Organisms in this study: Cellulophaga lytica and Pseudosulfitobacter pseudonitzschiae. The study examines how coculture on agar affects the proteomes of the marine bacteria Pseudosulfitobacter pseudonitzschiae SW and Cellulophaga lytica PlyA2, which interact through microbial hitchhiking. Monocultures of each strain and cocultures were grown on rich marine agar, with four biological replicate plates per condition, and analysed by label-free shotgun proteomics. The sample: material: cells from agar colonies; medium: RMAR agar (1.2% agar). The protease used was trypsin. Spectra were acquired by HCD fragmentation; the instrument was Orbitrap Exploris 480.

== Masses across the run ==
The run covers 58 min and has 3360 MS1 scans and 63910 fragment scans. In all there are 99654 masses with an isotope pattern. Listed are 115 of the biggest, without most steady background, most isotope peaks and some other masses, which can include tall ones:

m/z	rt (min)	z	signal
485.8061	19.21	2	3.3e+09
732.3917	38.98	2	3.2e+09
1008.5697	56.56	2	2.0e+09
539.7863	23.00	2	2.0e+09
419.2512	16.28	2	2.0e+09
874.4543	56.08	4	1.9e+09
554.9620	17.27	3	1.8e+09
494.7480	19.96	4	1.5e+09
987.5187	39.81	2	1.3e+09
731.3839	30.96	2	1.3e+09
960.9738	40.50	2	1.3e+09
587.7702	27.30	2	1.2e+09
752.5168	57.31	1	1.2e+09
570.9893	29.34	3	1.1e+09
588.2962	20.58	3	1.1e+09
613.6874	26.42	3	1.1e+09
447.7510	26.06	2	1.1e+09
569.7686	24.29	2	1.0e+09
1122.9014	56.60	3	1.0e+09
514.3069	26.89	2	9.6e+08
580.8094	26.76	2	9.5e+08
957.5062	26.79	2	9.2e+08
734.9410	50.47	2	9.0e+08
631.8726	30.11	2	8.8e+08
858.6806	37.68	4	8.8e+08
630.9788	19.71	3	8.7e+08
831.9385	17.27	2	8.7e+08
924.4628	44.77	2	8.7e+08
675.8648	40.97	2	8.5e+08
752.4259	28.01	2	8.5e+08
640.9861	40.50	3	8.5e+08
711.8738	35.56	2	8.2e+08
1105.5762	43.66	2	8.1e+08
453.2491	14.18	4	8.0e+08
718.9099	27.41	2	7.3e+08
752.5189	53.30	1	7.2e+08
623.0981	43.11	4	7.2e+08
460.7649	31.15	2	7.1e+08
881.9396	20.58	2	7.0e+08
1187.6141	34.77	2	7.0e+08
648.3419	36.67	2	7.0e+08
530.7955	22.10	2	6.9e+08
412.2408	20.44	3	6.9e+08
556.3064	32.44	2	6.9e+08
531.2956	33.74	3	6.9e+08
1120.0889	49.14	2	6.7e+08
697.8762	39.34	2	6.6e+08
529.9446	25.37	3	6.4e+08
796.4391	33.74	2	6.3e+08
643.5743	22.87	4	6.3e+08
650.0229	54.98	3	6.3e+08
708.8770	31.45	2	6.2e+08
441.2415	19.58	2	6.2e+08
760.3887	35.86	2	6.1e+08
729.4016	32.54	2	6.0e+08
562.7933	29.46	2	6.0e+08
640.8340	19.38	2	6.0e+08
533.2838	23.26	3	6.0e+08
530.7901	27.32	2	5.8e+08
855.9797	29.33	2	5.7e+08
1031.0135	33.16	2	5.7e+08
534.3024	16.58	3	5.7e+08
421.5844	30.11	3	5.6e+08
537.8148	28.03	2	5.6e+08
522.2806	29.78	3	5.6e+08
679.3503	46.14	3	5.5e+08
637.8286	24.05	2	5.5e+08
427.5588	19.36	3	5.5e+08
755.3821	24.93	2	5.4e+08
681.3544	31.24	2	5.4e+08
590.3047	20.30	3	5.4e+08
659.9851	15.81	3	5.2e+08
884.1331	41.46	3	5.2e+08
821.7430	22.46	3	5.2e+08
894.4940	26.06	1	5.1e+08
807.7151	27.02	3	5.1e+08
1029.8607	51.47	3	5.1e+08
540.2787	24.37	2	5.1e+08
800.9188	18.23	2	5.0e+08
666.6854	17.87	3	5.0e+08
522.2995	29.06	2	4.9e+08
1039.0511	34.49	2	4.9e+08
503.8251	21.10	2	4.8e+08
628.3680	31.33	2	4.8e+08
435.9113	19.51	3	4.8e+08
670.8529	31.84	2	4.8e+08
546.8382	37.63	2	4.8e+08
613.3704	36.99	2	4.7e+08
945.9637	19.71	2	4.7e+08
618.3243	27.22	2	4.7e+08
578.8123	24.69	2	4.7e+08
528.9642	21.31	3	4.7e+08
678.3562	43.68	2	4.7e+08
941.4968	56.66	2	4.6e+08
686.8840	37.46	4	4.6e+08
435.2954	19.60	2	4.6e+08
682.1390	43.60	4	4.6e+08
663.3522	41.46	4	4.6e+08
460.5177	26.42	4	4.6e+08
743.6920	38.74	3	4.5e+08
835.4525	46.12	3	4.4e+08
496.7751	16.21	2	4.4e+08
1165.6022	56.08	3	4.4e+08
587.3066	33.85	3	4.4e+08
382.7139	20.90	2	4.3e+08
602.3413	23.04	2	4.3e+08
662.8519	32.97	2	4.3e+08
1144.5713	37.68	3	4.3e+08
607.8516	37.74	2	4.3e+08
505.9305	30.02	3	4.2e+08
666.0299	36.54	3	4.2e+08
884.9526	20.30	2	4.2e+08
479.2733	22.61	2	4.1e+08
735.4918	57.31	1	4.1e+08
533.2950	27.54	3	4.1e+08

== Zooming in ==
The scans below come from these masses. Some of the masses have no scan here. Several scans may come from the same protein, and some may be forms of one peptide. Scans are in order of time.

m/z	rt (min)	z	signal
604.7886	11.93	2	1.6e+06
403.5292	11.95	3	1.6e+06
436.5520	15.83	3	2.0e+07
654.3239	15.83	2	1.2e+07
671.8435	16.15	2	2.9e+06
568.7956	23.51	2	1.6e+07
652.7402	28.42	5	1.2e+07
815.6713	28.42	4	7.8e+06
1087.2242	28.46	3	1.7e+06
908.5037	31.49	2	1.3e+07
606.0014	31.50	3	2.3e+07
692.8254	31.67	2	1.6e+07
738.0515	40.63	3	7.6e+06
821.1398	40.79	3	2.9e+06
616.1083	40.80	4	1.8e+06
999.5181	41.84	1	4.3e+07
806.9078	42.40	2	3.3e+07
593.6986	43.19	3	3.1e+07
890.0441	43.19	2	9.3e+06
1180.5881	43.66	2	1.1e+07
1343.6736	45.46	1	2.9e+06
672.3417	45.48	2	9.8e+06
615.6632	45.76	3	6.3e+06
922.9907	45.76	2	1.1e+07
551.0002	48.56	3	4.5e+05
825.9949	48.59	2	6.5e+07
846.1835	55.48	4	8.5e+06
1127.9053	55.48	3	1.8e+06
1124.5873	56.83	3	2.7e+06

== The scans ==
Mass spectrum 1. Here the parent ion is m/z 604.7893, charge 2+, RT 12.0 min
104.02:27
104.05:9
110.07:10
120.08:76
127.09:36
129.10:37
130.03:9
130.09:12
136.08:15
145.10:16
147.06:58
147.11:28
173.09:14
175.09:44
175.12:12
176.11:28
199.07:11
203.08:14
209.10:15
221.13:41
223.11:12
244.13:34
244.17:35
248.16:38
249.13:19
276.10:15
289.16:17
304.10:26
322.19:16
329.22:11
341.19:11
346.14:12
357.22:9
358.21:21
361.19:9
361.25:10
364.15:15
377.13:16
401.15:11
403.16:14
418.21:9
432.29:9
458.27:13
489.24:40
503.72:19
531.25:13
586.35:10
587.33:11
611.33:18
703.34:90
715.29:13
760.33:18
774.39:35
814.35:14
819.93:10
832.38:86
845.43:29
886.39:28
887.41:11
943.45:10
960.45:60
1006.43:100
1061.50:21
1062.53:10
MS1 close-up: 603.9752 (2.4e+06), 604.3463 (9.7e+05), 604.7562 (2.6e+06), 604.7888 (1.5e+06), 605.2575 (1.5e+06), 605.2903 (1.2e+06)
Interpretation: FTDAYNNHVK (high, 99%)
Annotated peaks: imm(H) at 110.07, imm(F) at 120.08, y1-H2O at 129.10, y1-NH3 at 130.09, imm(Y) at 136.08, y1 at 147.11, a2 at 221.13, b2 at 249.13, b3-H2O at 346.14, b3 at 364.15, y9++ at 531.25, y5 at 611.33, y6 at 774.39, y7 at 845.43, y8 at 960.45, y9 at 1061.50

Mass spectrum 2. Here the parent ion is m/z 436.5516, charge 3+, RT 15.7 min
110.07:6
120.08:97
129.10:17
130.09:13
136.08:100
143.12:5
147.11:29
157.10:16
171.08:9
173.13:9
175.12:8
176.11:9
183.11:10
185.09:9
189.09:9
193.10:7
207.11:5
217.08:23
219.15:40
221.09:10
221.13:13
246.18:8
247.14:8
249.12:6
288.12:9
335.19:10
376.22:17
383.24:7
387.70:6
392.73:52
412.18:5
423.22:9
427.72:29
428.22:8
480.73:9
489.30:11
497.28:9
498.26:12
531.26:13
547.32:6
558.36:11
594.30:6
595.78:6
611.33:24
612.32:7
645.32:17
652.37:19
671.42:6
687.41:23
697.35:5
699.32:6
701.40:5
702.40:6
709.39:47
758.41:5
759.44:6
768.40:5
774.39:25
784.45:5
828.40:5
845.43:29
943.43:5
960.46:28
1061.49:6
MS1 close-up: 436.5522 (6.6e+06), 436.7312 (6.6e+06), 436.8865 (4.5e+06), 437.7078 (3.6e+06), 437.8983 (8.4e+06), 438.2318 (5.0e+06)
Relative to scan 1, this peptide measures about 99.07 Da heavier. Recurring here: that scan's y1, y5, y6, y7, y8, y9 and y9++.
Interpretation: VFTDAYNNHVK (high, 99%)
Annotated peaks: imm(H) at 110.07, imm(F) at 120.08, y1-H2O at 129.10, y1-NH3 at 130.09, imm(Y) at 136.08, y1 at 147.11, internal-TD-CO at 189.09, internal-TD at 217.08, a2 at 219.15, internal-FT-CO at 221.13, y2 at 246.18, b2 at 247.14, internal-FT at 249.12, internal-TDA at 288.12, y3 at 383.24, y6++ at 387.70, y7++ at 423.22, y8++ at 480.73, y4 at 497.28, y9++ at 531.26, y5-NH3 at 594.30, y10-H2O++ at 595.78, y5 at 611.33, y6 at 774.39, y7-NH3 at 828.40, y7 at 845.43, y8-NH3 at 943.43, y8 at 960.46, y9 at 1061.49
Apparently also in the isolation window: YGYITQK [z=2] - b2 at 221.09, y3 at 376.22, y4 at 489.30, y5 at 652.37, y6 at 709.39

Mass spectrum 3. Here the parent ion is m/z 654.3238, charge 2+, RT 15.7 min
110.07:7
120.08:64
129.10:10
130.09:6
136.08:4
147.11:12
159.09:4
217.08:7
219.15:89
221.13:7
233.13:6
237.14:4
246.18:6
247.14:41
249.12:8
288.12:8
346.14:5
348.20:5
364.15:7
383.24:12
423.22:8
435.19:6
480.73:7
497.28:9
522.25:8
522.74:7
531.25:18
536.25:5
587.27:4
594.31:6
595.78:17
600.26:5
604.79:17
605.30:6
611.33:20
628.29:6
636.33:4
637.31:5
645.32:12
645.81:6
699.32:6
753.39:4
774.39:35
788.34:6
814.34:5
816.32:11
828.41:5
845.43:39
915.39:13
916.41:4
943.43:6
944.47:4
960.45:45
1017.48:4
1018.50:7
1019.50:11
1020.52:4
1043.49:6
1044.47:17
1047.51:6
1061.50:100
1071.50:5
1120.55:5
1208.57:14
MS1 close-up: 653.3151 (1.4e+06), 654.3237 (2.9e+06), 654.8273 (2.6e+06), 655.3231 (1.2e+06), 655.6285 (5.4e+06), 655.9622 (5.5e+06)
The same neutral mass as scan 2, at another charge and at about the same time. The peaks in common include scan 2's y5, y6, y7, y7++, y8, y8++, y9 and y9++.
Interpretation: VFTDAYNNHVK (high, 99%)
Annotated peaks: imm(H) at 110.07, imm(F) at 120.08, y1-H2O at 129.10, y1-NH3 at 130.09, imm(Y) at 136.08, y1 at 147.11, internal-TD at 217.08, a2 at 219.15, internal-FT-CO at 221.13, internal-HV at 237.14, y2 at 246.18, b2 at 247.14, internal-FT at 249.12, internal-TDA at 288.12, internal-FTD-H2O at 346.14, b3 at 348.20, internal-FTD at 364.15, y3 at 383.24, y7++ at 423.22, internal-FTDA at 435.19, y8++ at 480.73, y4 at 497.28, y9-H2O++ at 522.25, y9++ at 531.25, y5-NH3 at 594.31, y10-H2O++ at 595.78, y10++ at 604.79, y5 at 611.33, precursor-H2O++ at 645.32, precursor-NH3++ at 645.81, y6 at 774.39, y7-NH3 at 828.41, y7 at 845.43, y8-NH3 at 943.43, y8 at 960.45, y9-H2O at 1043.49, y9 at 1061.50, y10 at 1208.57

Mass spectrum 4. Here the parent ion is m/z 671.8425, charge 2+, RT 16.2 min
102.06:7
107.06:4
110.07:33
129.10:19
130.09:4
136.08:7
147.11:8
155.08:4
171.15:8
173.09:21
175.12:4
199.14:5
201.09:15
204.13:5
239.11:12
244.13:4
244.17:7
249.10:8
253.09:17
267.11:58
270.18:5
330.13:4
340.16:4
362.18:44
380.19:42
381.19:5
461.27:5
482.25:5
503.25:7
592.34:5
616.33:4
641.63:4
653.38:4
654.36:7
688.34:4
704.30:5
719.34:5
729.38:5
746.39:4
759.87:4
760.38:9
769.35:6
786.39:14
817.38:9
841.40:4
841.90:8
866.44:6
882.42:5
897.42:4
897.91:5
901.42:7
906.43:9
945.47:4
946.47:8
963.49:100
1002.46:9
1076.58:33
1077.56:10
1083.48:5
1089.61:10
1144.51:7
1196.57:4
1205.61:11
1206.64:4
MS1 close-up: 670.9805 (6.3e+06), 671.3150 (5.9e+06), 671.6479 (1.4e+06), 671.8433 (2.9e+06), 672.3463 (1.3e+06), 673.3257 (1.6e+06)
Interpretation: HEIPGGQYSNLK (high, 99%)
Annotated peaks: imm(E) at 102.06, imm(H) at 110.07, y1-H2O at 129.10, y1-NH3 at 130.09, imm(Y) at 136.08, y1 at 147.11, internal-PG at 155.08, a2 at 239.11, b2-H2O at 249.10, b2 at 267.11, internal-PGGQ at 340.16, b3-H2O at 362.18, b3 at 380.19, y4 at 461.27, y9++ at 482.25, b7 at 719.34, y8 at 866.44, b8 at 882.42, y9-H2O at 945.47, y9-NH3 at 946.47, y9 at 963.49, y10 at 1076.58, b10 at 1083.48, b11 at 1196.57, y11 at 1205.61

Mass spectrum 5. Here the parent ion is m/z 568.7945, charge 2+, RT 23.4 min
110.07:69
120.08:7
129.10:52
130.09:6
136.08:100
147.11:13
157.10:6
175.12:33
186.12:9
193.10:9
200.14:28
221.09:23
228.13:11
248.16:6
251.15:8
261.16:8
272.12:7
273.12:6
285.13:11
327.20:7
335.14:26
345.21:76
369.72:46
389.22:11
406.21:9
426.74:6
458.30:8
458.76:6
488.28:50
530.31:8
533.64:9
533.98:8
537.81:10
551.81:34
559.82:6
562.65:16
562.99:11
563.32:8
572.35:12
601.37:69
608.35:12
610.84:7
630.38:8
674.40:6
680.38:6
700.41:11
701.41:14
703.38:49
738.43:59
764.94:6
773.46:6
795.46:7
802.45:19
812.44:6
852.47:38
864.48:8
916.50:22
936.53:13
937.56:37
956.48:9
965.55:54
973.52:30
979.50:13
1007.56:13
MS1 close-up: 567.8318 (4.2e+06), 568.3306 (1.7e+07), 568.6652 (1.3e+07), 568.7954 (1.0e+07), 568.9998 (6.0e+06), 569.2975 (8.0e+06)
Interpretation: YGNVMNIPTK (high, 99%)
Annotated peaks: y1-H2O at 129.10, y1-NH3 at 130.09, imm(Y) at 136.08, y1 at 147.11, a2 at 193.10, b2 at 221.09, y2 at 248.16, y3-H2O at 327.20, b3 at 335.14, y3 at 345.21, y4 at 458.30, y8++ at 458.76, y6 at 703.38, y7 at 802.45, y8 at 916.50, y9-NH3 at 956.48, y9 at 973.52
Apparently also in the isolation window: NLVRPSQGIHLVVDR [z=3] - y1 at 175.12, b2 at 228.13, y4 at 488.28, y5 at 601.37, y6 at 738.43, b8 at 852.47, b9 at 965.55

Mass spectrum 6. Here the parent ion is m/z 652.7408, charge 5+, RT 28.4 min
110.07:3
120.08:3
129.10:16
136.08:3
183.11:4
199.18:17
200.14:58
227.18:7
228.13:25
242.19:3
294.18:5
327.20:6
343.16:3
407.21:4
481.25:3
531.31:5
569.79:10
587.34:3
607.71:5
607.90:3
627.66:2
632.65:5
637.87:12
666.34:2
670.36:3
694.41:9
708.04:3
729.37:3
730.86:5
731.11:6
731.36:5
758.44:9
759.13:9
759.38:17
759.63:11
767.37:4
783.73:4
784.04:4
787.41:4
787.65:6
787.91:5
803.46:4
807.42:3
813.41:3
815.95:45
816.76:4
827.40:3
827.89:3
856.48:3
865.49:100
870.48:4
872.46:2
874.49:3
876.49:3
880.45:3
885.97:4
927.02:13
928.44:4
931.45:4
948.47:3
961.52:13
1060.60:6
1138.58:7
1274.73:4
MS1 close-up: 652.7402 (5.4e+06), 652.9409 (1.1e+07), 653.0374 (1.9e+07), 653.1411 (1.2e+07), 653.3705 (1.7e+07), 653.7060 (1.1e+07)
Interpretation: IILKDQEAYTERPNAHLEPIDFDKEFK (fairly high, 90%)
Annotated peaks: imm(H) at 110.07, imm(F) at 120.08, y1-H2O at 129.10, imm(Y) at 136.08, a2 at 199.18, b2 at 227.18, y2 at 294.18, y6++ at 407.21, y9++ at 569.79, y5 at 666.34, b6-NH3 at 694.41, b18+++ at 708.04, y18+++ at 729.37, y12++ at 759.38, y19+++ at 783.73, y20+++ at 807.42, y6 at 813.41, y7 at 928.44, y23+++ at 931.45, y9 at 1138.58

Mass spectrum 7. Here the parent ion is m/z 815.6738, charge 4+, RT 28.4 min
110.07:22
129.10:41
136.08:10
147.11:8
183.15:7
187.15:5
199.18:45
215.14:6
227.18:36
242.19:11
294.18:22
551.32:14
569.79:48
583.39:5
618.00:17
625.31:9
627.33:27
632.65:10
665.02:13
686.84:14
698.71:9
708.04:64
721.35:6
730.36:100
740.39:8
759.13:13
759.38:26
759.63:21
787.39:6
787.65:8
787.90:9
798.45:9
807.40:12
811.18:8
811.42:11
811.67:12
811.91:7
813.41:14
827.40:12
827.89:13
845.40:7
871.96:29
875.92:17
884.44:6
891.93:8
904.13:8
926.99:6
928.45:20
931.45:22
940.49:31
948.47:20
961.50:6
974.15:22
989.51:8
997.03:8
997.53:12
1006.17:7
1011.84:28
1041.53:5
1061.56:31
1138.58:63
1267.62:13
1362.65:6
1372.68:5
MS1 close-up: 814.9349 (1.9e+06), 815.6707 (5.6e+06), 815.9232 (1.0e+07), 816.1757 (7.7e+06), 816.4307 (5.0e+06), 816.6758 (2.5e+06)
The same neutral mass as scan 6, at another charge and at about the same time. The peaks in common include that scan's y2, y6, y7, y9, y9++, y12++, y20+++ and y23+++.
Interpretation: IILKDQEAYTERPNAHLEPIDFDKEFK (high, 99%)
Annotated peaks: imm(H) at 110.07, y1-H2O at 129.10, imm(Y) at 136.08, y1 at 147.11, a2 at 199.18, b2 at 227.18, internal-LK at 242.19, y2 at 294.18, y4 at 551.32, y9++ at 569.79, b5 at 583.39, y10-H2O++ at 625.31, b16+++ at 627.33, b17+++ at 665.02, b18+++ at 708.04, b19+++ at 740.39, y25++++ at 759.13, y12++ at 759.38, y20+++ at 807.40, precursor-NH3++++ at 811.42, precursor-NH3++++ M+1 at 811.67, y6 at 813.41, b15++ at 871.96, y7 at 928.45, y23+++ at 931.45, b16++ at 940.49, y24+++ at 974.15, b25+++ at 989.51, b17++ at 997.03, b17++ M+1 at 997.53, y25+++ at 1011.84, y8 at 1041.53, b18++ at 1061.56, y9 at 1138.58, y10 at 1267.62

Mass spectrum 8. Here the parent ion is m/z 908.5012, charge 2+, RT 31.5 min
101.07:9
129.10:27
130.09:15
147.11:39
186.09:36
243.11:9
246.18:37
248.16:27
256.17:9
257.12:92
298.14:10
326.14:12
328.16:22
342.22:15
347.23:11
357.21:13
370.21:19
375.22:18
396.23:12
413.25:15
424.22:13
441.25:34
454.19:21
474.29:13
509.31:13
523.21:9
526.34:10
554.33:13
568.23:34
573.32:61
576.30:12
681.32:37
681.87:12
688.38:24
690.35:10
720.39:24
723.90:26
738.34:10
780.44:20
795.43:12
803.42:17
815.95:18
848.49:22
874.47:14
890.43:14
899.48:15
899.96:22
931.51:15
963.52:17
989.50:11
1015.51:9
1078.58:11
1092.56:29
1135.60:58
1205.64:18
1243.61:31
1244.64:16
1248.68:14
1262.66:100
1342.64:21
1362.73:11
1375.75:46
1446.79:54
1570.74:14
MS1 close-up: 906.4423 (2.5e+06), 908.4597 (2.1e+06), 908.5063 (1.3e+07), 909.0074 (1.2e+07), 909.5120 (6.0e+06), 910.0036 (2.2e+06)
Interpretation: GQAIALGLEDKFPEVTK (high, 99%)
Annotated peaks: imm(Q) at 101.07, y1-H2O at 129.10, y1-NH3 at 130.09, y1 at 147.11, b2 at 186.09, y2 at 248.16, internal-AIA at 256.17, b3 at 257.12, a4 at 342.22, y3 at 347.23, b4 at 370.21, a5 at 413.25, b5-NH3 at 424.22, b5 at 441.25, a6 at 526.34, b6 at 554.33, y5 at 573.32, y12++ at 688.38, y6 at 720.39, y13++ at 723.90, y14++ at 780.44, y15++ at 815.95, y7 at 848.49, y8 at 963.52, y9 at 1092.56, y10 at 1205.64, y11 at 1262.66, y12 at 1375.75, y13 at 1446.79

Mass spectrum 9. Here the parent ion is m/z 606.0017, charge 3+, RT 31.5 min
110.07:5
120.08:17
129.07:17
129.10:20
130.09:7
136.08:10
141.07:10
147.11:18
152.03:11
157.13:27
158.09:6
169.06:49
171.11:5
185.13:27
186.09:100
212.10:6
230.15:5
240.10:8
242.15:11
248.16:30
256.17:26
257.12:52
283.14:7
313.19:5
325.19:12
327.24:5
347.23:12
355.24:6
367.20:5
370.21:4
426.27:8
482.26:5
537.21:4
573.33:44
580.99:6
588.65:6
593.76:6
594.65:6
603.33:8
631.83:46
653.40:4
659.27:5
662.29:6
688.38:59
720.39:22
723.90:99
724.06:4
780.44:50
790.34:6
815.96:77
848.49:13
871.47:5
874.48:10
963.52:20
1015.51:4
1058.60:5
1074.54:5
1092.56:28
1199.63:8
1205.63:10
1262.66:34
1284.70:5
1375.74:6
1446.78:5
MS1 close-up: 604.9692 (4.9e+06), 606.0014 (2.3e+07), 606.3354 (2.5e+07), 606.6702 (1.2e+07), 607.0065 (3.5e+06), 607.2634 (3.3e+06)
The same neutral mass as scan 8, at another charge and at about the same time. Recurring here: that scan's y10, y11, y12, y12++, y13, y13++, y14++ and y15++.
Interpretation: GQAIALGLEDKFPEVTK (high, 99%)
Annotated peaks: imm(F) at 120.08, y1-H2O at 129.10, y1-NH3 at 130.09, y1 at 147.11, internal-AI-CO at 157.13, a2 at 158.09, b2-NH3 at 169.06, internal-LG at 171.11, internal-AI at 185.13, b2 at 186.09, y2-H2O at 230.15, b3-NH3 at 240.10, internal-ALG at 242.15, y2 at 248.16, internal-AIA at 256.17, b3 at 257.12, internal-QAI at 313.19, y3 at 347.23, internal-IALG at 355.24, b4 at 370.21, y8++ at 482.26, y5 at 573.33, y10++ at 603.33, y11++ at 631.83, y12++ at 688.38, y6 at 720.39, y13++ at 723.90, y14++ at 780.44, y15++ at 815.96, y7 at 848.49, y16-NH3++ at 871.47, y8 at 963.52, y9-H2O at 1074.54, y9 at 1092.56, y10 at 1205.63, y11 at 1262.66, y12 at 1375.74, y13 at 1446.78

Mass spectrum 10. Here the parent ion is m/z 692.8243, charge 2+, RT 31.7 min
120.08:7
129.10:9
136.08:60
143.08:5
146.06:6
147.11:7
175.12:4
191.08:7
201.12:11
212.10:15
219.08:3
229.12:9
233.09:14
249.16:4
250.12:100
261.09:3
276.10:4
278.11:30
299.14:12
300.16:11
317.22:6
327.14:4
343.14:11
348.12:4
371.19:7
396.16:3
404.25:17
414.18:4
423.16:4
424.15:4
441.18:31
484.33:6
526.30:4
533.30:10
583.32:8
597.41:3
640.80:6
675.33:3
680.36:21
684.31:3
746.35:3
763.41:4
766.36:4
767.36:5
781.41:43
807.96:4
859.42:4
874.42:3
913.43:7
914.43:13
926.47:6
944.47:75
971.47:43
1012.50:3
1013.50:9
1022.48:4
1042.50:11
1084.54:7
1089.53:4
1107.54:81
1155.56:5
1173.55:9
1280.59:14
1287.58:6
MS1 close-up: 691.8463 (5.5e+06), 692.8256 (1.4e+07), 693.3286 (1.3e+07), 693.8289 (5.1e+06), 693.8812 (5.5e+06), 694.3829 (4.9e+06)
Interpretation: NYYYTFESGLK (high, 99%)
Annotated peaks: imm(F) at 120.08, y1-H2O at 129.10, imm(Y) at 136.08, y1 at 147.11, a2 at 250.12, b2-NH3 at 261.09, b2 at 278.11, internal-YY-CO at 299.14, y3 at 317.22, internal-YY at 327.14, y4 at 404.25, b3-H2O at 423.16, b3-NH3 at 424.15, b3 at 441.18, y5 at 533.30, y6 at 680.36, precursor-NH3++ at 684.31, y7-H2O at 763.41, y7 at 781.41, y8-H2O at 926.47, y8 at 944.47, y9-H2O at 1089.53, y9 at 1107.54

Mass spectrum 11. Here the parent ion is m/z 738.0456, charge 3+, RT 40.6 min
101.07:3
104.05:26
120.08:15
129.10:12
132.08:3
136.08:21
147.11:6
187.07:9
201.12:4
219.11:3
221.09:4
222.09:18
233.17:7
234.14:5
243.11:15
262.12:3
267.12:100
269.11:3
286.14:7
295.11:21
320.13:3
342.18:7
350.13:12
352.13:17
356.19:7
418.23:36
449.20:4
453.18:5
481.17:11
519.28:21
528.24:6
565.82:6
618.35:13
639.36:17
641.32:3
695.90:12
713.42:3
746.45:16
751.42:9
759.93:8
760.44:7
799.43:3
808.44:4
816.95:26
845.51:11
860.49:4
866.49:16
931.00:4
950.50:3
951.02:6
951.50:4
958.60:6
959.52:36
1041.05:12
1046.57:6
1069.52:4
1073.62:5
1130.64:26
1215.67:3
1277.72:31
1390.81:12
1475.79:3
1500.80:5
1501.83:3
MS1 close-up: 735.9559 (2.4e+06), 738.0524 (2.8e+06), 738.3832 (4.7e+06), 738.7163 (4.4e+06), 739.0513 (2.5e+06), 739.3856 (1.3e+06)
Interpretation: MYGEVNQLFGDIVKVTPSSK (fairly high, 90%)
Annotated peaks: imm(Q) at 101.07, imm(M) at 104.05, imm(F) at 120.08, y1-H2O at 129.10, imm(Y) at 136.08, y1 at 147.11, internal-GE at 187.07, internal-VT at 201.12, internal-YG at 221.09, y2 at 234.14, internal-NQ at 243.11, a2 at 267.12, internal-GEV at 286.14, b2 at 295.11, internal-FGD at 320.13, internal-VNQ at 342.18, internal-YGE at 350.13, b3 at 352.13, internal-NQL at 356.19, y4 at 418.23, internal-YGEV at 449.20, a4 at 453.18, b4 at 481.17, y5 at 519.28, y11++ at 565.82, y6 at 618.35, y12++ at 639.36, y13++ at 695.90, y7 at 746.45, y14-NH3++ at 751.42, y14++ at 759.93, y15-NH3++ at 808.44, y15++ at 816.95, y8 at 845.51, y16++ at 866.49, y17++ at 931.00, y18-H2O++ at 950.50, y18-NH3++ at 951.02, y9 at 958.60, y18++ at 959.52, y19++ at 1041.05, y10 at 1073.62, y11 at 1130.64, y12 at 1277.72, y13 at 1390.81, y14-NH3 at 1501.83

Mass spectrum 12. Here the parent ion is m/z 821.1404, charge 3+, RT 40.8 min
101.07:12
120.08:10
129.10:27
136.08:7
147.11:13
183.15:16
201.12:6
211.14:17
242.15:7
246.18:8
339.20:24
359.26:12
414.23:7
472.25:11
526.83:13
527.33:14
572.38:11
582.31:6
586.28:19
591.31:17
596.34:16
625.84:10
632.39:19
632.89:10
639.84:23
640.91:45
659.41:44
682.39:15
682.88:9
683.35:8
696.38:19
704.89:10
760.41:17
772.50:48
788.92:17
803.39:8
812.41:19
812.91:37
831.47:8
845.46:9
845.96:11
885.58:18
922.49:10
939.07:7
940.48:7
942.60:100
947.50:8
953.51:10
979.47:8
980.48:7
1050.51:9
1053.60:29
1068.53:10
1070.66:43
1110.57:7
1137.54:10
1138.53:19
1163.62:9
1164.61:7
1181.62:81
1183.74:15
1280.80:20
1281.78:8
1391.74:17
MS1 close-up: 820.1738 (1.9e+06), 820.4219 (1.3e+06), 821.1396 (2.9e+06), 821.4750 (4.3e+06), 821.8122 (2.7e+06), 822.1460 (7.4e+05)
Interpretation: IDKDNPKEIGAPLQGLLSNVLVK (high, 99%)
Annotated peaks: imm(Q) at 101.07, y1-H2O at 129.10, y1 at 147.11, internal-PL-CO at 183.15, a2 at 201.12, internal-PL at 211.14, internal-LQ at 242.15, y2 at 246.18, b3-H2O at 339.20, y3 at 359.26, internal-LSNV at 414.23, b4 at 472.25, y10-H2O++ at 526.83, y10-NH3++ at 527.33, y5 at 572.38, b11-H2O++ at 582.31, b5 at 586.28, b11++ at 591.31, internal-PKEIGA at 596.34, y12-NH3++ at 632.39, b12++ at 639.84, y12++ at 640.91, y6 at 659.41, b13++ at 696.38, b14++ at 760.41, y7 at 772.50, b15++ at 788.92, b16++ at 845.46, b16++ M+1 at 845.96, y8 at 885.58, b8 at 940.48, y9 at 942.60, y10 at 1070.66, b10 at 1110.57, b11-H2O at 1163.62, b11-NH3 at 1164.61, b11 at 1181.62, y11 at 1183.74, y12 at 1280.80, b13 at 1391.74

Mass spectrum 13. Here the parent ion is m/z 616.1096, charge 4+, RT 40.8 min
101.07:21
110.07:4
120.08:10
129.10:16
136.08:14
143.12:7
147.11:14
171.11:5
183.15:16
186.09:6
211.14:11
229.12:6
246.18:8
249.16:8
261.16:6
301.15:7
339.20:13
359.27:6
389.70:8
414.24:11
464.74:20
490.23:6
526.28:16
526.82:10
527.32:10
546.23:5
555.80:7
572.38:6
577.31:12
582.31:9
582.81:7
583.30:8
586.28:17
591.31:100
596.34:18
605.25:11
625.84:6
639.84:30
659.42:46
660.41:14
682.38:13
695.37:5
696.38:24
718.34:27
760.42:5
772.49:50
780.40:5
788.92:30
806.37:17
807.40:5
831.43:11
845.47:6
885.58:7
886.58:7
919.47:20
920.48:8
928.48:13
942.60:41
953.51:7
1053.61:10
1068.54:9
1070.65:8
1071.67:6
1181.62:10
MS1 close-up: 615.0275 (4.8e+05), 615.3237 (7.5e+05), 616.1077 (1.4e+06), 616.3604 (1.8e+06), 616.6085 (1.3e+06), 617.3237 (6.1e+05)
Same neutral mass as scan 12, at another charge and at about the same time. Shared peaks include scan 12's y2, y3, y5, y6, y7, y8, y9 and y10.
Interpretation: IDKDNPKEIGAPLQGLLSNVLVK (high, 99%)
Annotated peaks: imm(Q) at 101.07, y1-H2O at 129.10, internal-IG-CO at 143.12, y1 at 147.11, internal-IG at 171.11, internal-PL-CO at 183.15, internal-QG at 186.09, internal-PL at 211.14, b2 at 229.12, y2 at 246.18, internal-SNV at 301.15, b3-H2O at 339.20, y3 at 359.27, internal-LSNV at 414.24, b15+++ at 526.28, y10-H2O++ at 526.82, y10-NH3++ at 527.32, b10++ at 555.80, y5 at 572.38, b11-H2O++ at 582.31, b11-NH3++ at 582.81, b11-NH3++ M+1 at 583.30, b5 at 586.28, b11++ at 591.31, b12++ at 639.84, y6 at 659.42, b13++ at 696.38, b14++ at 760.42, y7 at 772.49, b15-NH3++ at 780.40, b15++ at 788.92, b16++ at 845.47, y8 at 885.58, y9 at 942.60, y10-NH3 at 1053.61, y10 at 1070.65, b11 at 1181.62

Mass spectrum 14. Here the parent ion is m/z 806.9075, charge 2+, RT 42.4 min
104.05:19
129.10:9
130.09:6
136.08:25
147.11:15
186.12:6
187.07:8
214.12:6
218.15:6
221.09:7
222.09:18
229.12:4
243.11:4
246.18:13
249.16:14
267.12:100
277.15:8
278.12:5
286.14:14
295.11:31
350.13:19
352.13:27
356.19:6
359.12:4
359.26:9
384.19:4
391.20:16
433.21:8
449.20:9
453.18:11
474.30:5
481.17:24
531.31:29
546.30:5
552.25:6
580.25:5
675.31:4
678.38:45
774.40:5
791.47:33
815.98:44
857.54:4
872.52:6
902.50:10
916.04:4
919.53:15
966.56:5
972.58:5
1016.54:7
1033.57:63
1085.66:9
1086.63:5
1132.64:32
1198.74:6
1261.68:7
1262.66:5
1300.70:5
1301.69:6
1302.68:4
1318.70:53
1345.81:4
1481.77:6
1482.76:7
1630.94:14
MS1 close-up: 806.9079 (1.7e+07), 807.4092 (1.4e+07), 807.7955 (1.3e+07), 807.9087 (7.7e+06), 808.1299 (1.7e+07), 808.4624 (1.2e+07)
Compared with scan 11, this peptide measures about 599.31 Da lighter. Shared peaks include that scan's b2, b3, b4 and y1. Moved by the same mass: that scan's y10 to 474.30 (y4 here).
Interpretation: MYGEVNQLFGDIVK (high, 99%)
Annotated peaks: imm(M) at 104.05, y1-H2O at 129.10, y1-NH3 at 130.09, imm(Y) at 136.08, y1 at 147.11, internal-VN-CO at 186.12, internal-GE at 187.07, internal-VN at 214.12, internal-YG at 221.09, internal-EV at 229.12, internal-NQ at 243.11, y2 at 246.18, a2 at 267.12, internal-GEV at 286.14, b2 at 295.11, internal-YGE at 350.13, b3 at 352.13, internal-NQL at 356.19, y3 at 359.26, internal-LFGD at 433.21, internal-YGEV at 449.20, a4 at 453.18, y4 at 474.30, b4 at 481.17, y5 at 531.31, y6 at 678.38, y7 at 791.47, y8-NH3 at 902.50, y8 at 919.53, y9-NH3 at 1016.54, y9 at 1033.57, y10 at 1132.64, y11 at 1261.68, y12-H2O at 1300.70, y12-H2O M+1 at 1301.69, y12 at 1318.70, y13 at 1481.77
Apparently also in the isolation window: LYNVTSIPSTFILDEKGVIIAK [z=3] - y2 at 218.15, b2 at 277.15, b3 at 391.20, y8 at 857.54, y10 at 1085.66, y11 at 1198.74, y12 at 1345.81, y15 at 1630.94

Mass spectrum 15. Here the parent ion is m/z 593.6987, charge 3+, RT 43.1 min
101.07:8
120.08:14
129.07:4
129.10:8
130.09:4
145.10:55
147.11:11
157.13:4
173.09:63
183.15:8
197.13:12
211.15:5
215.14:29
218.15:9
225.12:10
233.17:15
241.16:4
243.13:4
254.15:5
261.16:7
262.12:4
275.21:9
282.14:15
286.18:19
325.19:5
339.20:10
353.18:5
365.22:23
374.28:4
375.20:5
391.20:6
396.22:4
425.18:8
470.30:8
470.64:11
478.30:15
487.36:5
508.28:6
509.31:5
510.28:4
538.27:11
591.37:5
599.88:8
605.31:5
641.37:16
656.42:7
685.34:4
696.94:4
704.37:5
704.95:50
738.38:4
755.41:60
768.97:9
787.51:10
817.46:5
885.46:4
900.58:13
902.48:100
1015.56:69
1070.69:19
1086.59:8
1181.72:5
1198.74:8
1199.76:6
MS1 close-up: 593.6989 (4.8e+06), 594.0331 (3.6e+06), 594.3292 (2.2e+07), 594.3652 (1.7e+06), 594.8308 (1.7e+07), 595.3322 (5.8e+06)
Interpretation: EIGAPLQGLLSNVLVKK (high, 99%)
Annotated peaks: imm(Q) at 101.07, y1-H2O at 129.10, y1-NH3 at 130.09, y1 at 147.11, a2 at 215.14, b2-H2O at 225.12, b2 at 243.13, y2 at 275.21, b3-H2O at 282.14, internal-PLQ at 339.20, b4-H2O at 353.18, y3 at 374.28, internal-PLQG at 396.22, y4 at 487.36, internal-PLQGL at 509.31, y11-NH3++ at 591.37, y11++ at 599.88, y12++ at 656.42, y13++ at 704.95, y15++ at 768.97, y7 at 787.51, y8 at 900.58, y10 at 1070.69, y11-NH3 at 1181.72, y11 at 1198.74

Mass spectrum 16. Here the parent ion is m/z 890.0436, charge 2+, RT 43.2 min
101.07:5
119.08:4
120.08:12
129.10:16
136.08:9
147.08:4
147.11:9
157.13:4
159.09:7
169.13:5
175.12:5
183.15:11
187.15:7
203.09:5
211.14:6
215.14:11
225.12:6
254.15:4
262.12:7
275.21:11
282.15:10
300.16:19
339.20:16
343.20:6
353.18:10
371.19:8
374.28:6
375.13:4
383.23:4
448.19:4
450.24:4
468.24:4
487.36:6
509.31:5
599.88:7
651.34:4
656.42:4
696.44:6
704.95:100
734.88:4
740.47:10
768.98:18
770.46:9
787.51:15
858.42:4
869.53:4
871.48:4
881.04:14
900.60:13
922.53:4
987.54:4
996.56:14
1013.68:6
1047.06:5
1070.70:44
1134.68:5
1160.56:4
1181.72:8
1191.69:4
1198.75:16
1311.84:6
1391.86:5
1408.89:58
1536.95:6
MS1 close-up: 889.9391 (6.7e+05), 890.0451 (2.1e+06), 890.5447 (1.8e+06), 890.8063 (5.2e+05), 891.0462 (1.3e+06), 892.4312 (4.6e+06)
Same neutral mass as scan 15, at another charge and at about the same time. Recurring here: scan 15's y7, y8, y10, y11, y11++, y12++, y13++ and y15++.
Interpretation: EIGAPLQGLLSNVLVKK (high, 99%)
Annotated peaks: imm(Q) at 101.07, y1-H2O at 129.10, y1 at 147.11, internal-PL-CO at 183.15, internal-PL at 211.14, a2 at 215.14, b2-H2O at 225.12, y2 at 275.21, b3-H2O at 282.15, b3 at 300.16, internal-PLQ at 339.20, a4 at 343.20, b4-H2O at 353.18, b4 at 371.19, y3 at 374.28, b5-H2O at 450.24, b5 at 468.24, y4 at 487.36, internal-PLQGL at 509.31, y11++ at 599.88, y12++ at 656.42, y13-NH3++ at 696.44, y13++ at 704.95, y14++ at 740.47, y15++ at 768.98, y7 at 787.51, precursor-H2O++ at 881.04, y8 at 900.60, y9 at 1013.68, y10 at 1070.70, y11-NH3 at 1181.72, y11 at 1198.75, y12 at 1311.84, y13-NH3 at 1391.86, y13 at 1408.89, y15 at 1536.95

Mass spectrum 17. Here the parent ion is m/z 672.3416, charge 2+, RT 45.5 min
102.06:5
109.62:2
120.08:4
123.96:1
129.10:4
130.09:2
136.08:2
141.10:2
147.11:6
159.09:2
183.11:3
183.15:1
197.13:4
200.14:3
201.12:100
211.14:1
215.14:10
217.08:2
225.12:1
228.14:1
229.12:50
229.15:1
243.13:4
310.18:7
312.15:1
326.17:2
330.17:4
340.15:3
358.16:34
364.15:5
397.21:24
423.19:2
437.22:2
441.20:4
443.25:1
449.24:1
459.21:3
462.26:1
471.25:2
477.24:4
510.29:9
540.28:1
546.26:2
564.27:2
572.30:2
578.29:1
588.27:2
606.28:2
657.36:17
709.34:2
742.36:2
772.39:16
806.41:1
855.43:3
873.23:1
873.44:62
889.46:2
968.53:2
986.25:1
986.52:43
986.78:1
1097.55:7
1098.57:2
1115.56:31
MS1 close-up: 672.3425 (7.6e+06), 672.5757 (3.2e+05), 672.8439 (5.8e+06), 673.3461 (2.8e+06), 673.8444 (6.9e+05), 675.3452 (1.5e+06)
Interpretation: DLEITDFLSYK (high, 99%)
Annotated peaks: imm(E) at 102.06, imm(F) at 120.08, y1-H2O at 129.10, y1-NH3 at 130.09, imm(Y) at 136.08, y1 at 147.11, internal-IT-H2O at 197.13, a2 at 201.12, internal-IT at 215.14, internal-TD at 217.08, internal-LE-H2O at 225.12, b2 at 229.12, internal-LE at 243.13, y2 at 310.18, a3 at 330.17, b3-H2O at 340.15, b3 at 358.16, internal-TDF at 364.15, y3 at 397.21, y7++ at 437.22, internal-EITD at 459.21, b4 at 471.25, internal-ITDF at 477.24, y4 at 510.29, y5 at 657.36, y6 at 772.39, y7 at 873.44, y8 at 986.52, y9-H2O at 1097.55, y9 at 1115.56

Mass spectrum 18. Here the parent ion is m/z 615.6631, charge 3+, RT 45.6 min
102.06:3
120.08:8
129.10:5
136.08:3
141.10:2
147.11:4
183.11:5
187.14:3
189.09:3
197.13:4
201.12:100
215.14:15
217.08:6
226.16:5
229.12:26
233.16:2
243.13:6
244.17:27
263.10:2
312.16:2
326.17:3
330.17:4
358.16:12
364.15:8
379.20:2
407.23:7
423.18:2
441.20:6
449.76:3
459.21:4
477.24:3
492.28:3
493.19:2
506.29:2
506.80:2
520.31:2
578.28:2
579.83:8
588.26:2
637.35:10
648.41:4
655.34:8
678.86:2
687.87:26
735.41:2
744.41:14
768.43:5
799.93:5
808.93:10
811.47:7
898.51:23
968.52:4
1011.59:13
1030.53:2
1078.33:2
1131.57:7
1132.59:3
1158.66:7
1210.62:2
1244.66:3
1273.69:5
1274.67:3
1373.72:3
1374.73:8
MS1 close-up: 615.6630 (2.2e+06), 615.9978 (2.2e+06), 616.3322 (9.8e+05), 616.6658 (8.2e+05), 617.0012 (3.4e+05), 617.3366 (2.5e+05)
Against scan 17, this peptide measures about 501.30 Da heavier. Recurring here: that scan's b2, b3 and y1. Moved by the same mass: that scan's y2 to 811.47 (y6 here), y3 to 898.51 (y7 here), y4 to 1011.59 (y8 here), y5 to 1158.66 (y9 here), y6 to 1273.69 (y10 here).
Interpretation: DLEITDFLSYKLYPK (high, 99%)
Annotated peaks: imm(E) at 102.06, imm(F) at 120.08, y1-H2O at 129.10, imm(Y) at 136.08, y1 at 147.11, internal-IT-CO at 187.14, internal-TD-CO at 189.09, internal-IT-H2O at 197.13, a2 at 201.12, internal-IT at 215.14, internal-TD at 217.08, y2-H2O at 226.16, b2 at 229.12, internal-LE at 243.13, y2 at 244.17, internal-DF at 263.10, a3 at 330.17, b3 at 358.16, internal-TDF at 364.15, internal-SYK at 379.20, y3 at 407.23, y7++ at 449.76, internal-EITD at 459.21, internal-ITDF at 477.24, internal-LSYK at 492.28, y8++ at 506.29, y4 at 520.31, y9++ at 579.83, y10++ at 637.35, y5 at 648.41, y11-H2O++ at 678.86, y11++ at 687.87, y12-H2O++ at 735.41, y12++ at 744.41, y13-H2O++ at 799.93, y13++ at 808.93, y6 at 811.47, y7 at 898.51, y8 at 1011.59, y9 at 1158.66, y10 at 1273.69, y11 at 1374.73

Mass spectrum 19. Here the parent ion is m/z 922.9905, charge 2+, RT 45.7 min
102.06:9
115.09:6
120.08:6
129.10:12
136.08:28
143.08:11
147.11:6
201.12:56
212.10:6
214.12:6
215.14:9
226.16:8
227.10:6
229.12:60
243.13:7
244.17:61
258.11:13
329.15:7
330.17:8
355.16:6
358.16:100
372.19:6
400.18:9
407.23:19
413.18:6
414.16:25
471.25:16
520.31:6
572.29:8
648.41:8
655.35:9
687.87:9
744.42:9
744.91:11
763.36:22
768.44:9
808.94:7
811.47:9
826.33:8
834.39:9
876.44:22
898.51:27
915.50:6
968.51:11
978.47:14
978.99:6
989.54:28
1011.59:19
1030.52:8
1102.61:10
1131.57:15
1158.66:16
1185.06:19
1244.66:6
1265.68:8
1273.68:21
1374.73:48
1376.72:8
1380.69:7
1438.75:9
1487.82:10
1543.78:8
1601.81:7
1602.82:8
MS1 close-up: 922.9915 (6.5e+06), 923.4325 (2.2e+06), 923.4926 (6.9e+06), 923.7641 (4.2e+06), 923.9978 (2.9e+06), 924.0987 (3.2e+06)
Same neutral mass as scan 18, at another charge and at about the same time. The peaks in common include that scan's y7, y8, y9, y10, y11, y11++, y12++ and y13++.
Interpretation: DLEITDFLSYKLYPK (high, 99%)
Annotated peaks: imm(E) at 102.06, imm(F) at 120.08, y1-H2O at 129.10, imm(Y) at 136.08, y1 at 147.11, a2 at 201.12, internal-IT at 215.14, y2-H2O at 226.16, b2 at 229.12, internal-LE at 243.13, y2 at 244.17, a3 at 330.17, b3 at 358.16, y3 at 407.23, b4 at 471.25, y4 at 520.31, b5 at 572.29, y5 at 648.41, y11++ at 687.87, y12++ at 744.42, y13++ at 808.94, y6 at 811.47, b7 at 834.39, y7 at 898.51, y8 at 1011.59, y9 at 1158.66, y10 at 1273.68, y11 at 1374.73, b12 at 1438.75, y12 at 1487.82, b13 at 1601.81, b13 M+1 at 1602.82

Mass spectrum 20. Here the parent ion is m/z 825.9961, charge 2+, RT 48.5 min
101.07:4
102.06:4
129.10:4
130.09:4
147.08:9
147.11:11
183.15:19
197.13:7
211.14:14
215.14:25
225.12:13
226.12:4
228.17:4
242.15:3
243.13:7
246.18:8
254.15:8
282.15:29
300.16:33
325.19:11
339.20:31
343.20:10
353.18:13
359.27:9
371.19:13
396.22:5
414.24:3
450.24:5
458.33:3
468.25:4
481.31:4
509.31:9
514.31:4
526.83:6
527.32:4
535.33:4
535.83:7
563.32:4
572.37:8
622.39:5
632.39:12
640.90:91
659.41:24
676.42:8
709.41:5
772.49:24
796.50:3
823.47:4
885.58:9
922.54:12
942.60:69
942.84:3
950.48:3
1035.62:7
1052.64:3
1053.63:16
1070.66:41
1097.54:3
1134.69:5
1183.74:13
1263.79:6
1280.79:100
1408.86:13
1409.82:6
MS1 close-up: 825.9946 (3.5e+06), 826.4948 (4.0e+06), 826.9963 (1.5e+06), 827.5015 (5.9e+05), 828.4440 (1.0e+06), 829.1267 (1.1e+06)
Against scan 16, this peptide measures about 128.10 Da lighter. Recurring here: scan 16's b3, b4, b5 and y1. Moved by the same mass: that scan's y3 to 246.18 (y2 here), y4 to 359.27 (y3 here), y7 to 659.41 (y6 here), y8 to 772.49 (y7 here), y9 to 885.58 (y8 here).
Interpretation: EIGAPLQGLLSNVLVK (high, 99%)
Annotated peaks: imm(Q) at 101.07, a1 at 102.06, y1-H2O at 129.10, y1-NH3 at 130.09, y1 at 147.11, internal-PL-CO at 183.15, internal-PL at 211.14, a2 at 215.14, b2-H2O at 225.12, internal-GAP at 226.12, y2-H2O at 228.17, internal-LQ at 242.15, b2 at 243.13, y2 at 246.18, b3-H2O at 282.15, b3 at 300.16, internal-PLQ at 339.20, a4 at 343.20, b4-H2O at 353.18, y3 at 359.27, b4 at 371.19, internal-PLQG at 396.22, internal-LSNV at 414.24, b5-H2O at 450.24, y4 at 458.33, b5 at 468.25, internal-PLQGL at 509.31, y10-H2O++ at 526.83, y10-NH3++ at 527.32, y10++ at 535.83, b6-H2O at 563.32, y5 at 572.37, internal-PLQGLL at 622.39, y12-NH3++ at 632.39, y12++ at 640.90, y6 at 659.41, y13++ at 676.42, y7 at 772.49, y8 at 885.58, y9 at 942.60, y10-H2O at 1052.64, y10-NH3 at 1053.63, y10 at 1070.66, y11 at 1183.74, y12 at 1280.79, y14 at 1408.86

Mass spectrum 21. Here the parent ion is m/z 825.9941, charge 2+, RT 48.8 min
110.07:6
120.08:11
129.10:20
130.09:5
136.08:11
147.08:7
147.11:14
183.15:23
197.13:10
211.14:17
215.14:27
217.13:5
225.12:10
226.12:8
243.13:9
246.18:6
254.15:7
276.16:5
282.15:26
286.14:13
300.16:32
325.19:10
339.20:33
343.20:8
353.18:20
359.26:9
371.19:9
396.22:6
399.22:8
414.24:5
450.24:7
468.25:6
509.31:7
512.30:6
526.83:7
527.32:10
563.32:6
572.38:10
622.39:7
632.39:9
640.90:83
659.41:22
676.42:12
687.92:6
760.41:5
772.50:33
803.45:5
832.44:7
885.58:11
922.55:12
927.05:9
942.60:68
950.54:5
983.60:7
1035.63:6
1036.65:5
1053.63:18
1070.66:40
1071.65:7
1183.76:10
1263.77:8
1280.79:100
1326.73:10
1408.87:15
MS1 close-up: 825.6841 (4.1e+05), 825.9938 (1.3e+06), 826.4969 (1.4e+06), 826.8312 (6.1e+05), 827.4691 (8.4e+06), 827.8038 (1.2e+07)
Same precursor as scan 20 and at about the same time. Recurring here: that scan's y8, y9, y10, y11, y12, y12++, y13++ and y14.
Interpretation: EIGAPLQGLLSNVLVK (high, 99%)
Annotated peaks: y1-H2O at 129.10, y1-NH3 at 130.09, y1 at 147.11, internal-PL-CO at 183.15, internal-PL at 211.14, a2 at 215.14, b2-H2O at 225.12, internal-GAP at 226.12, b2 at 243.13, y2 at 246.18, b3-H2O at 282.15, b3 at 300.16, internal-PLQ at 339.20, a4 at 343.20, b4-H2O at 353.18, y3 at 359.26, b4 at 371.19, internal-PLQG at 396.22, internal-LSNV at 414.24, b5-H2O at 450.24, b5 at 468.25, internal-PLQGL at 509.31, y10-H2O++ at 526.83, y10-NH3++ at 527.32, b6-H2O at 563.32, y5 at 572.38, internal-PLQGLL at 622.39, y12-NH3++ at 632.39, y12++ at 640.90, y6 at 659.41, y13++ at 676.42, y7 at 772.50, y8 at 885.58, y9 at 942.60, y10-NH3 at 1053.63, y10 at 1070.66, y11 at 1183.76, y12-NH3 at 1263.77, y12 at 1280.79, y14 at 1408.87

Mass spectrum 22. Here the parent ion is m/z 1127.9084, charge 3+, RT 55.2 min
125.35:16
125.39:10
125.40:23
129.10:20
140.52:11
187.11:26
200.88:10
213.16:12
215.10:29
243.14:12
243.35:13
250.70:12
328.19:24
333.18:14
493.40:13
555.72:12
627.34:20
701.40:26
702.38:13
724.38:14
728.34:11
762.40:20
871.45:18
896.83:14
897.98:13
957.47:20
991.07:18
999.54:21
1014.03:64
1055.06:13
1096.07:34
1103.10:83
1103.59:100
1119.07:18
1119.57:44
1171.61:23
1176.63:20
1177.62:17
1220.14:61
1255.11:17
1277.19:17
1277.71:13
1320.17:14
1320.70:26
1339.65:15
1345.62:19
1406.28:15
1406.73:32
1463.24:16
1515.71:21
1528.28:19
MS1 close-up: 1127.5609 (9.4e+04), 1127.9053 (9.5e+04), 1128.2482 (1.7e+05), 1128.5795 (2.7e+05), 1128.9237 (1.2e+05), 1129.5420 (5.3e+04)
Interpretation: DVLENGDSISFPQSVISFFKGDLGQPVGGFPK (fairly high, 90%)
Annotated peaks: y1-H2O at 129.10, a2 at 187.11, b2 at 215.10, b3 at 328.19, y7 at 701.40, y21++ at 1103.10, y12 at 1171.61, y22++ at 1176.63, y23++ at 1220.14, y28++ at 1463.24

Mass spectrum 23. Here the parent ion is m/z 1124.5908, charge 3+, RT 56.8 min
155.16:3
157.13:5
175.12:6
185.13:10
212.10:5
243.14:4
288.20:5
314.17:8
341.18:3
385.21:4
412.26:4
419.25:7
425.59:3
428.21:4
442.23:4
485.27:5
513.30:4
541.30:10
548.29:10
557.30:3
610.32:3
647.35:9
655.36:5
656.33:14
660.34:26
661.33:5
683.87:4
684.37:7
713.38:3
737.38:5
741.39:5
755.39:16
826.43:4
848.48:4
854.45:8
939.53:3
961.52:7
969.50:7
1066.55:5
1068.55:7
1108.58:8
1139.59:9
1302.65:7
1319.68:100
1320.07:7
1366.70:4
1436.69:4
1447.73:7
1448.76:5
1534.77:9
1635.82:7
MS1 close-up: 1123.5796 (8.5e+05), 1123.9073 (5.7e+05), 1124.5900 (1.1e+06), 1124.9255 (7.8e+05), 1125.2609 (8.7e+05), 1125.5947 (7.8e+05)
Interpretation: AIEAGVDVVDVALGGLSGLTSQPNFNSLVEMLR (high, 99%)
Annotated peaks: a2 at 157.13, y1 at 175.12, b2 at 185.13, internal-PN at 212.10, internal-IE at 243.14, y2 at 288.20, b3 at 314.17, b4 at 385.21, y3 at 419.25, b5 at 442.23, b6 at 541.30, y4 at 548.29, y5 at 647.35, b7 at 656.33, y11++ at 660.34, b8-H2O at 737.38, b8 at 755.39, b9 at 854.45, y8 at 961.52, b10 at 969.50, b11 at 1068.55, y9 at 1108.58, b12 at 1139.59, y11-NH3 at 1302.65, y11 at 1319.68, b15 at 1366.70, y12 at 1447.73, y13 at 1534.77, y14 at 1635.82

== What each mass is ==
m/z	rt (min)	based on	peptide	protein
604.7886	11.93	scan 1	FTDAYNNHVK	Pyruvate carboxylase (F0RAK0)
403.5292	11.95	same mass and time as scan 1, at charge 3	FTDAYNNHVK	Pyruvate carboxylase (F0RAK0)
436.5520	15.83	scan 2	VFTDAYNNHVK	Pyruvate carboxylase (F0RAK0)
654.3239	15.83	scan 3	VFTDAYNNHVK	Pyruvate carboxylase (F0RAK0)
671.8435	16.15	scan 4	HEIPGGQYSNLK	Pyruvate carboxylase (F0RAK0)
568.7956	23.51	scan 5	YGNVMNIPTK	Pyruvate carboxylase (F0RAK0)
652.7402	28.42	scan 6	IILKDQEAYTERPNAHLEPIDFDKEFK	Pyruvate carboxylase (F0RAK0)
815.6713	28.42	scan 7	IILKDQEAYTERPNAHLEPIDFDKEFK	Pyruvate carboxylase (F0RAK0)
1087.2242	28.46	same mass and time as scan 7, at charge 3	IILKDQEAYTERPNAHLEPIDFDKEFK	Pyruvate carboxylase (F0RAK0)
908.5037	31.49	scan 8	GQAIALGLEDKFPEVTK	Pyruvate carboxylase (F0RAK0)
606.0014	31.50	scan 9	GQAIALGLEDKFPEVTK	Pyruvate carboxylase (F0RAK0)
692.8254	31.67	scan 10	NYYYTFESGLK	Pyruvate carboxylase (F0RAK0)
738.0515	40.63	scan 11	MYGEVNQLFGDIVKVTPSSK	Pyruvate carboxylase (F0RAK0)
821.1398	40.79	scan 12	IDKDNPKEIGAPLQGLLSNVLVK	Pyruvate carboxylase (F0RAK0)
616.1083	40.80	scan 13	IDKDNPKEIGAPLQGLLSNVLVK	Pyruvate carboxylase (F0RAK0)
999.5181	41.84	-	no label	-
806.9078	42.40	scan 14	MYGEVNQLFGDIVK	Pyruvate carboxylase (F0RAK0)
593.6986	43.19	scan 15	EIGAPLQGLLSNVLVKK	Pyruvate carboxylase (F0RAK0)
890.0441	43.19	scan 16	EIGAPLQGLLSNVLVKK	Pyruvate carboxylase (F0RAK0)
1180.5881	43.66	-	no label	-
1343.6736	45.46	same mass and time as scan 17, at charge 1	DLEITDFLSYK	Pyruvate carboxylase (F0RAK0)
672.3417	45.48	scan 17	DLEITDFLSYK	Pyruvate carboxylase (F0RAK0)
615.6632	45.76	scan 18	DLEITDFLSYKLYPK	Pyruvate carboxylase (F0RAK0)
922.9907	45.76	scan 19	DLEITDFLSYKLYPK	Pyruvate carboxylase (F0RAK0)
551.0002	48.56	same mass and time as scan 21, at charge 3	EIGAPLQGLLSNVLVK	Pyruvate carboxylase (F0RAK0)
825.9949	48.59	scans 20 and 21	EIGAPLQGLLSNVLVK	Pyruvate carboxylase (F0RAK0)
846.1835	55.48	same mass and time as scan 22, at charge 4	DVLENGDSISFPQSVISFFKGDLGQPVGGFPK	Pyruvate carboxylase (F0RAK0)
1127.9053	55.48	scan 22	DVLENGDSISFPQSVISFFKGDLGQPVGGFPK	Pyruvate carboxylase (F0RAK0)
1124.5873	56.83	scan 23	AIEAGVDVVDVALGGLSGLTSQPNFNSLVEMLR	Pyruvate carboxylase (F0RAK0)

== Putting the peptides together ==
- Scans 1, 2, 3, 4, 5, 6, 7, 8, 9, 10, 11, 12, 13, 14, 15, 16, 17, 18, 19, 20, 21, 22 and 23: 16 peptides of Pyruvate carboxylase (Celly_0558, F0RAK0). These scans cover residues 756-788, 813-823, 832-880, 898-929, 934-960, 973-1008 and 1076-1099 of its 1150 residues.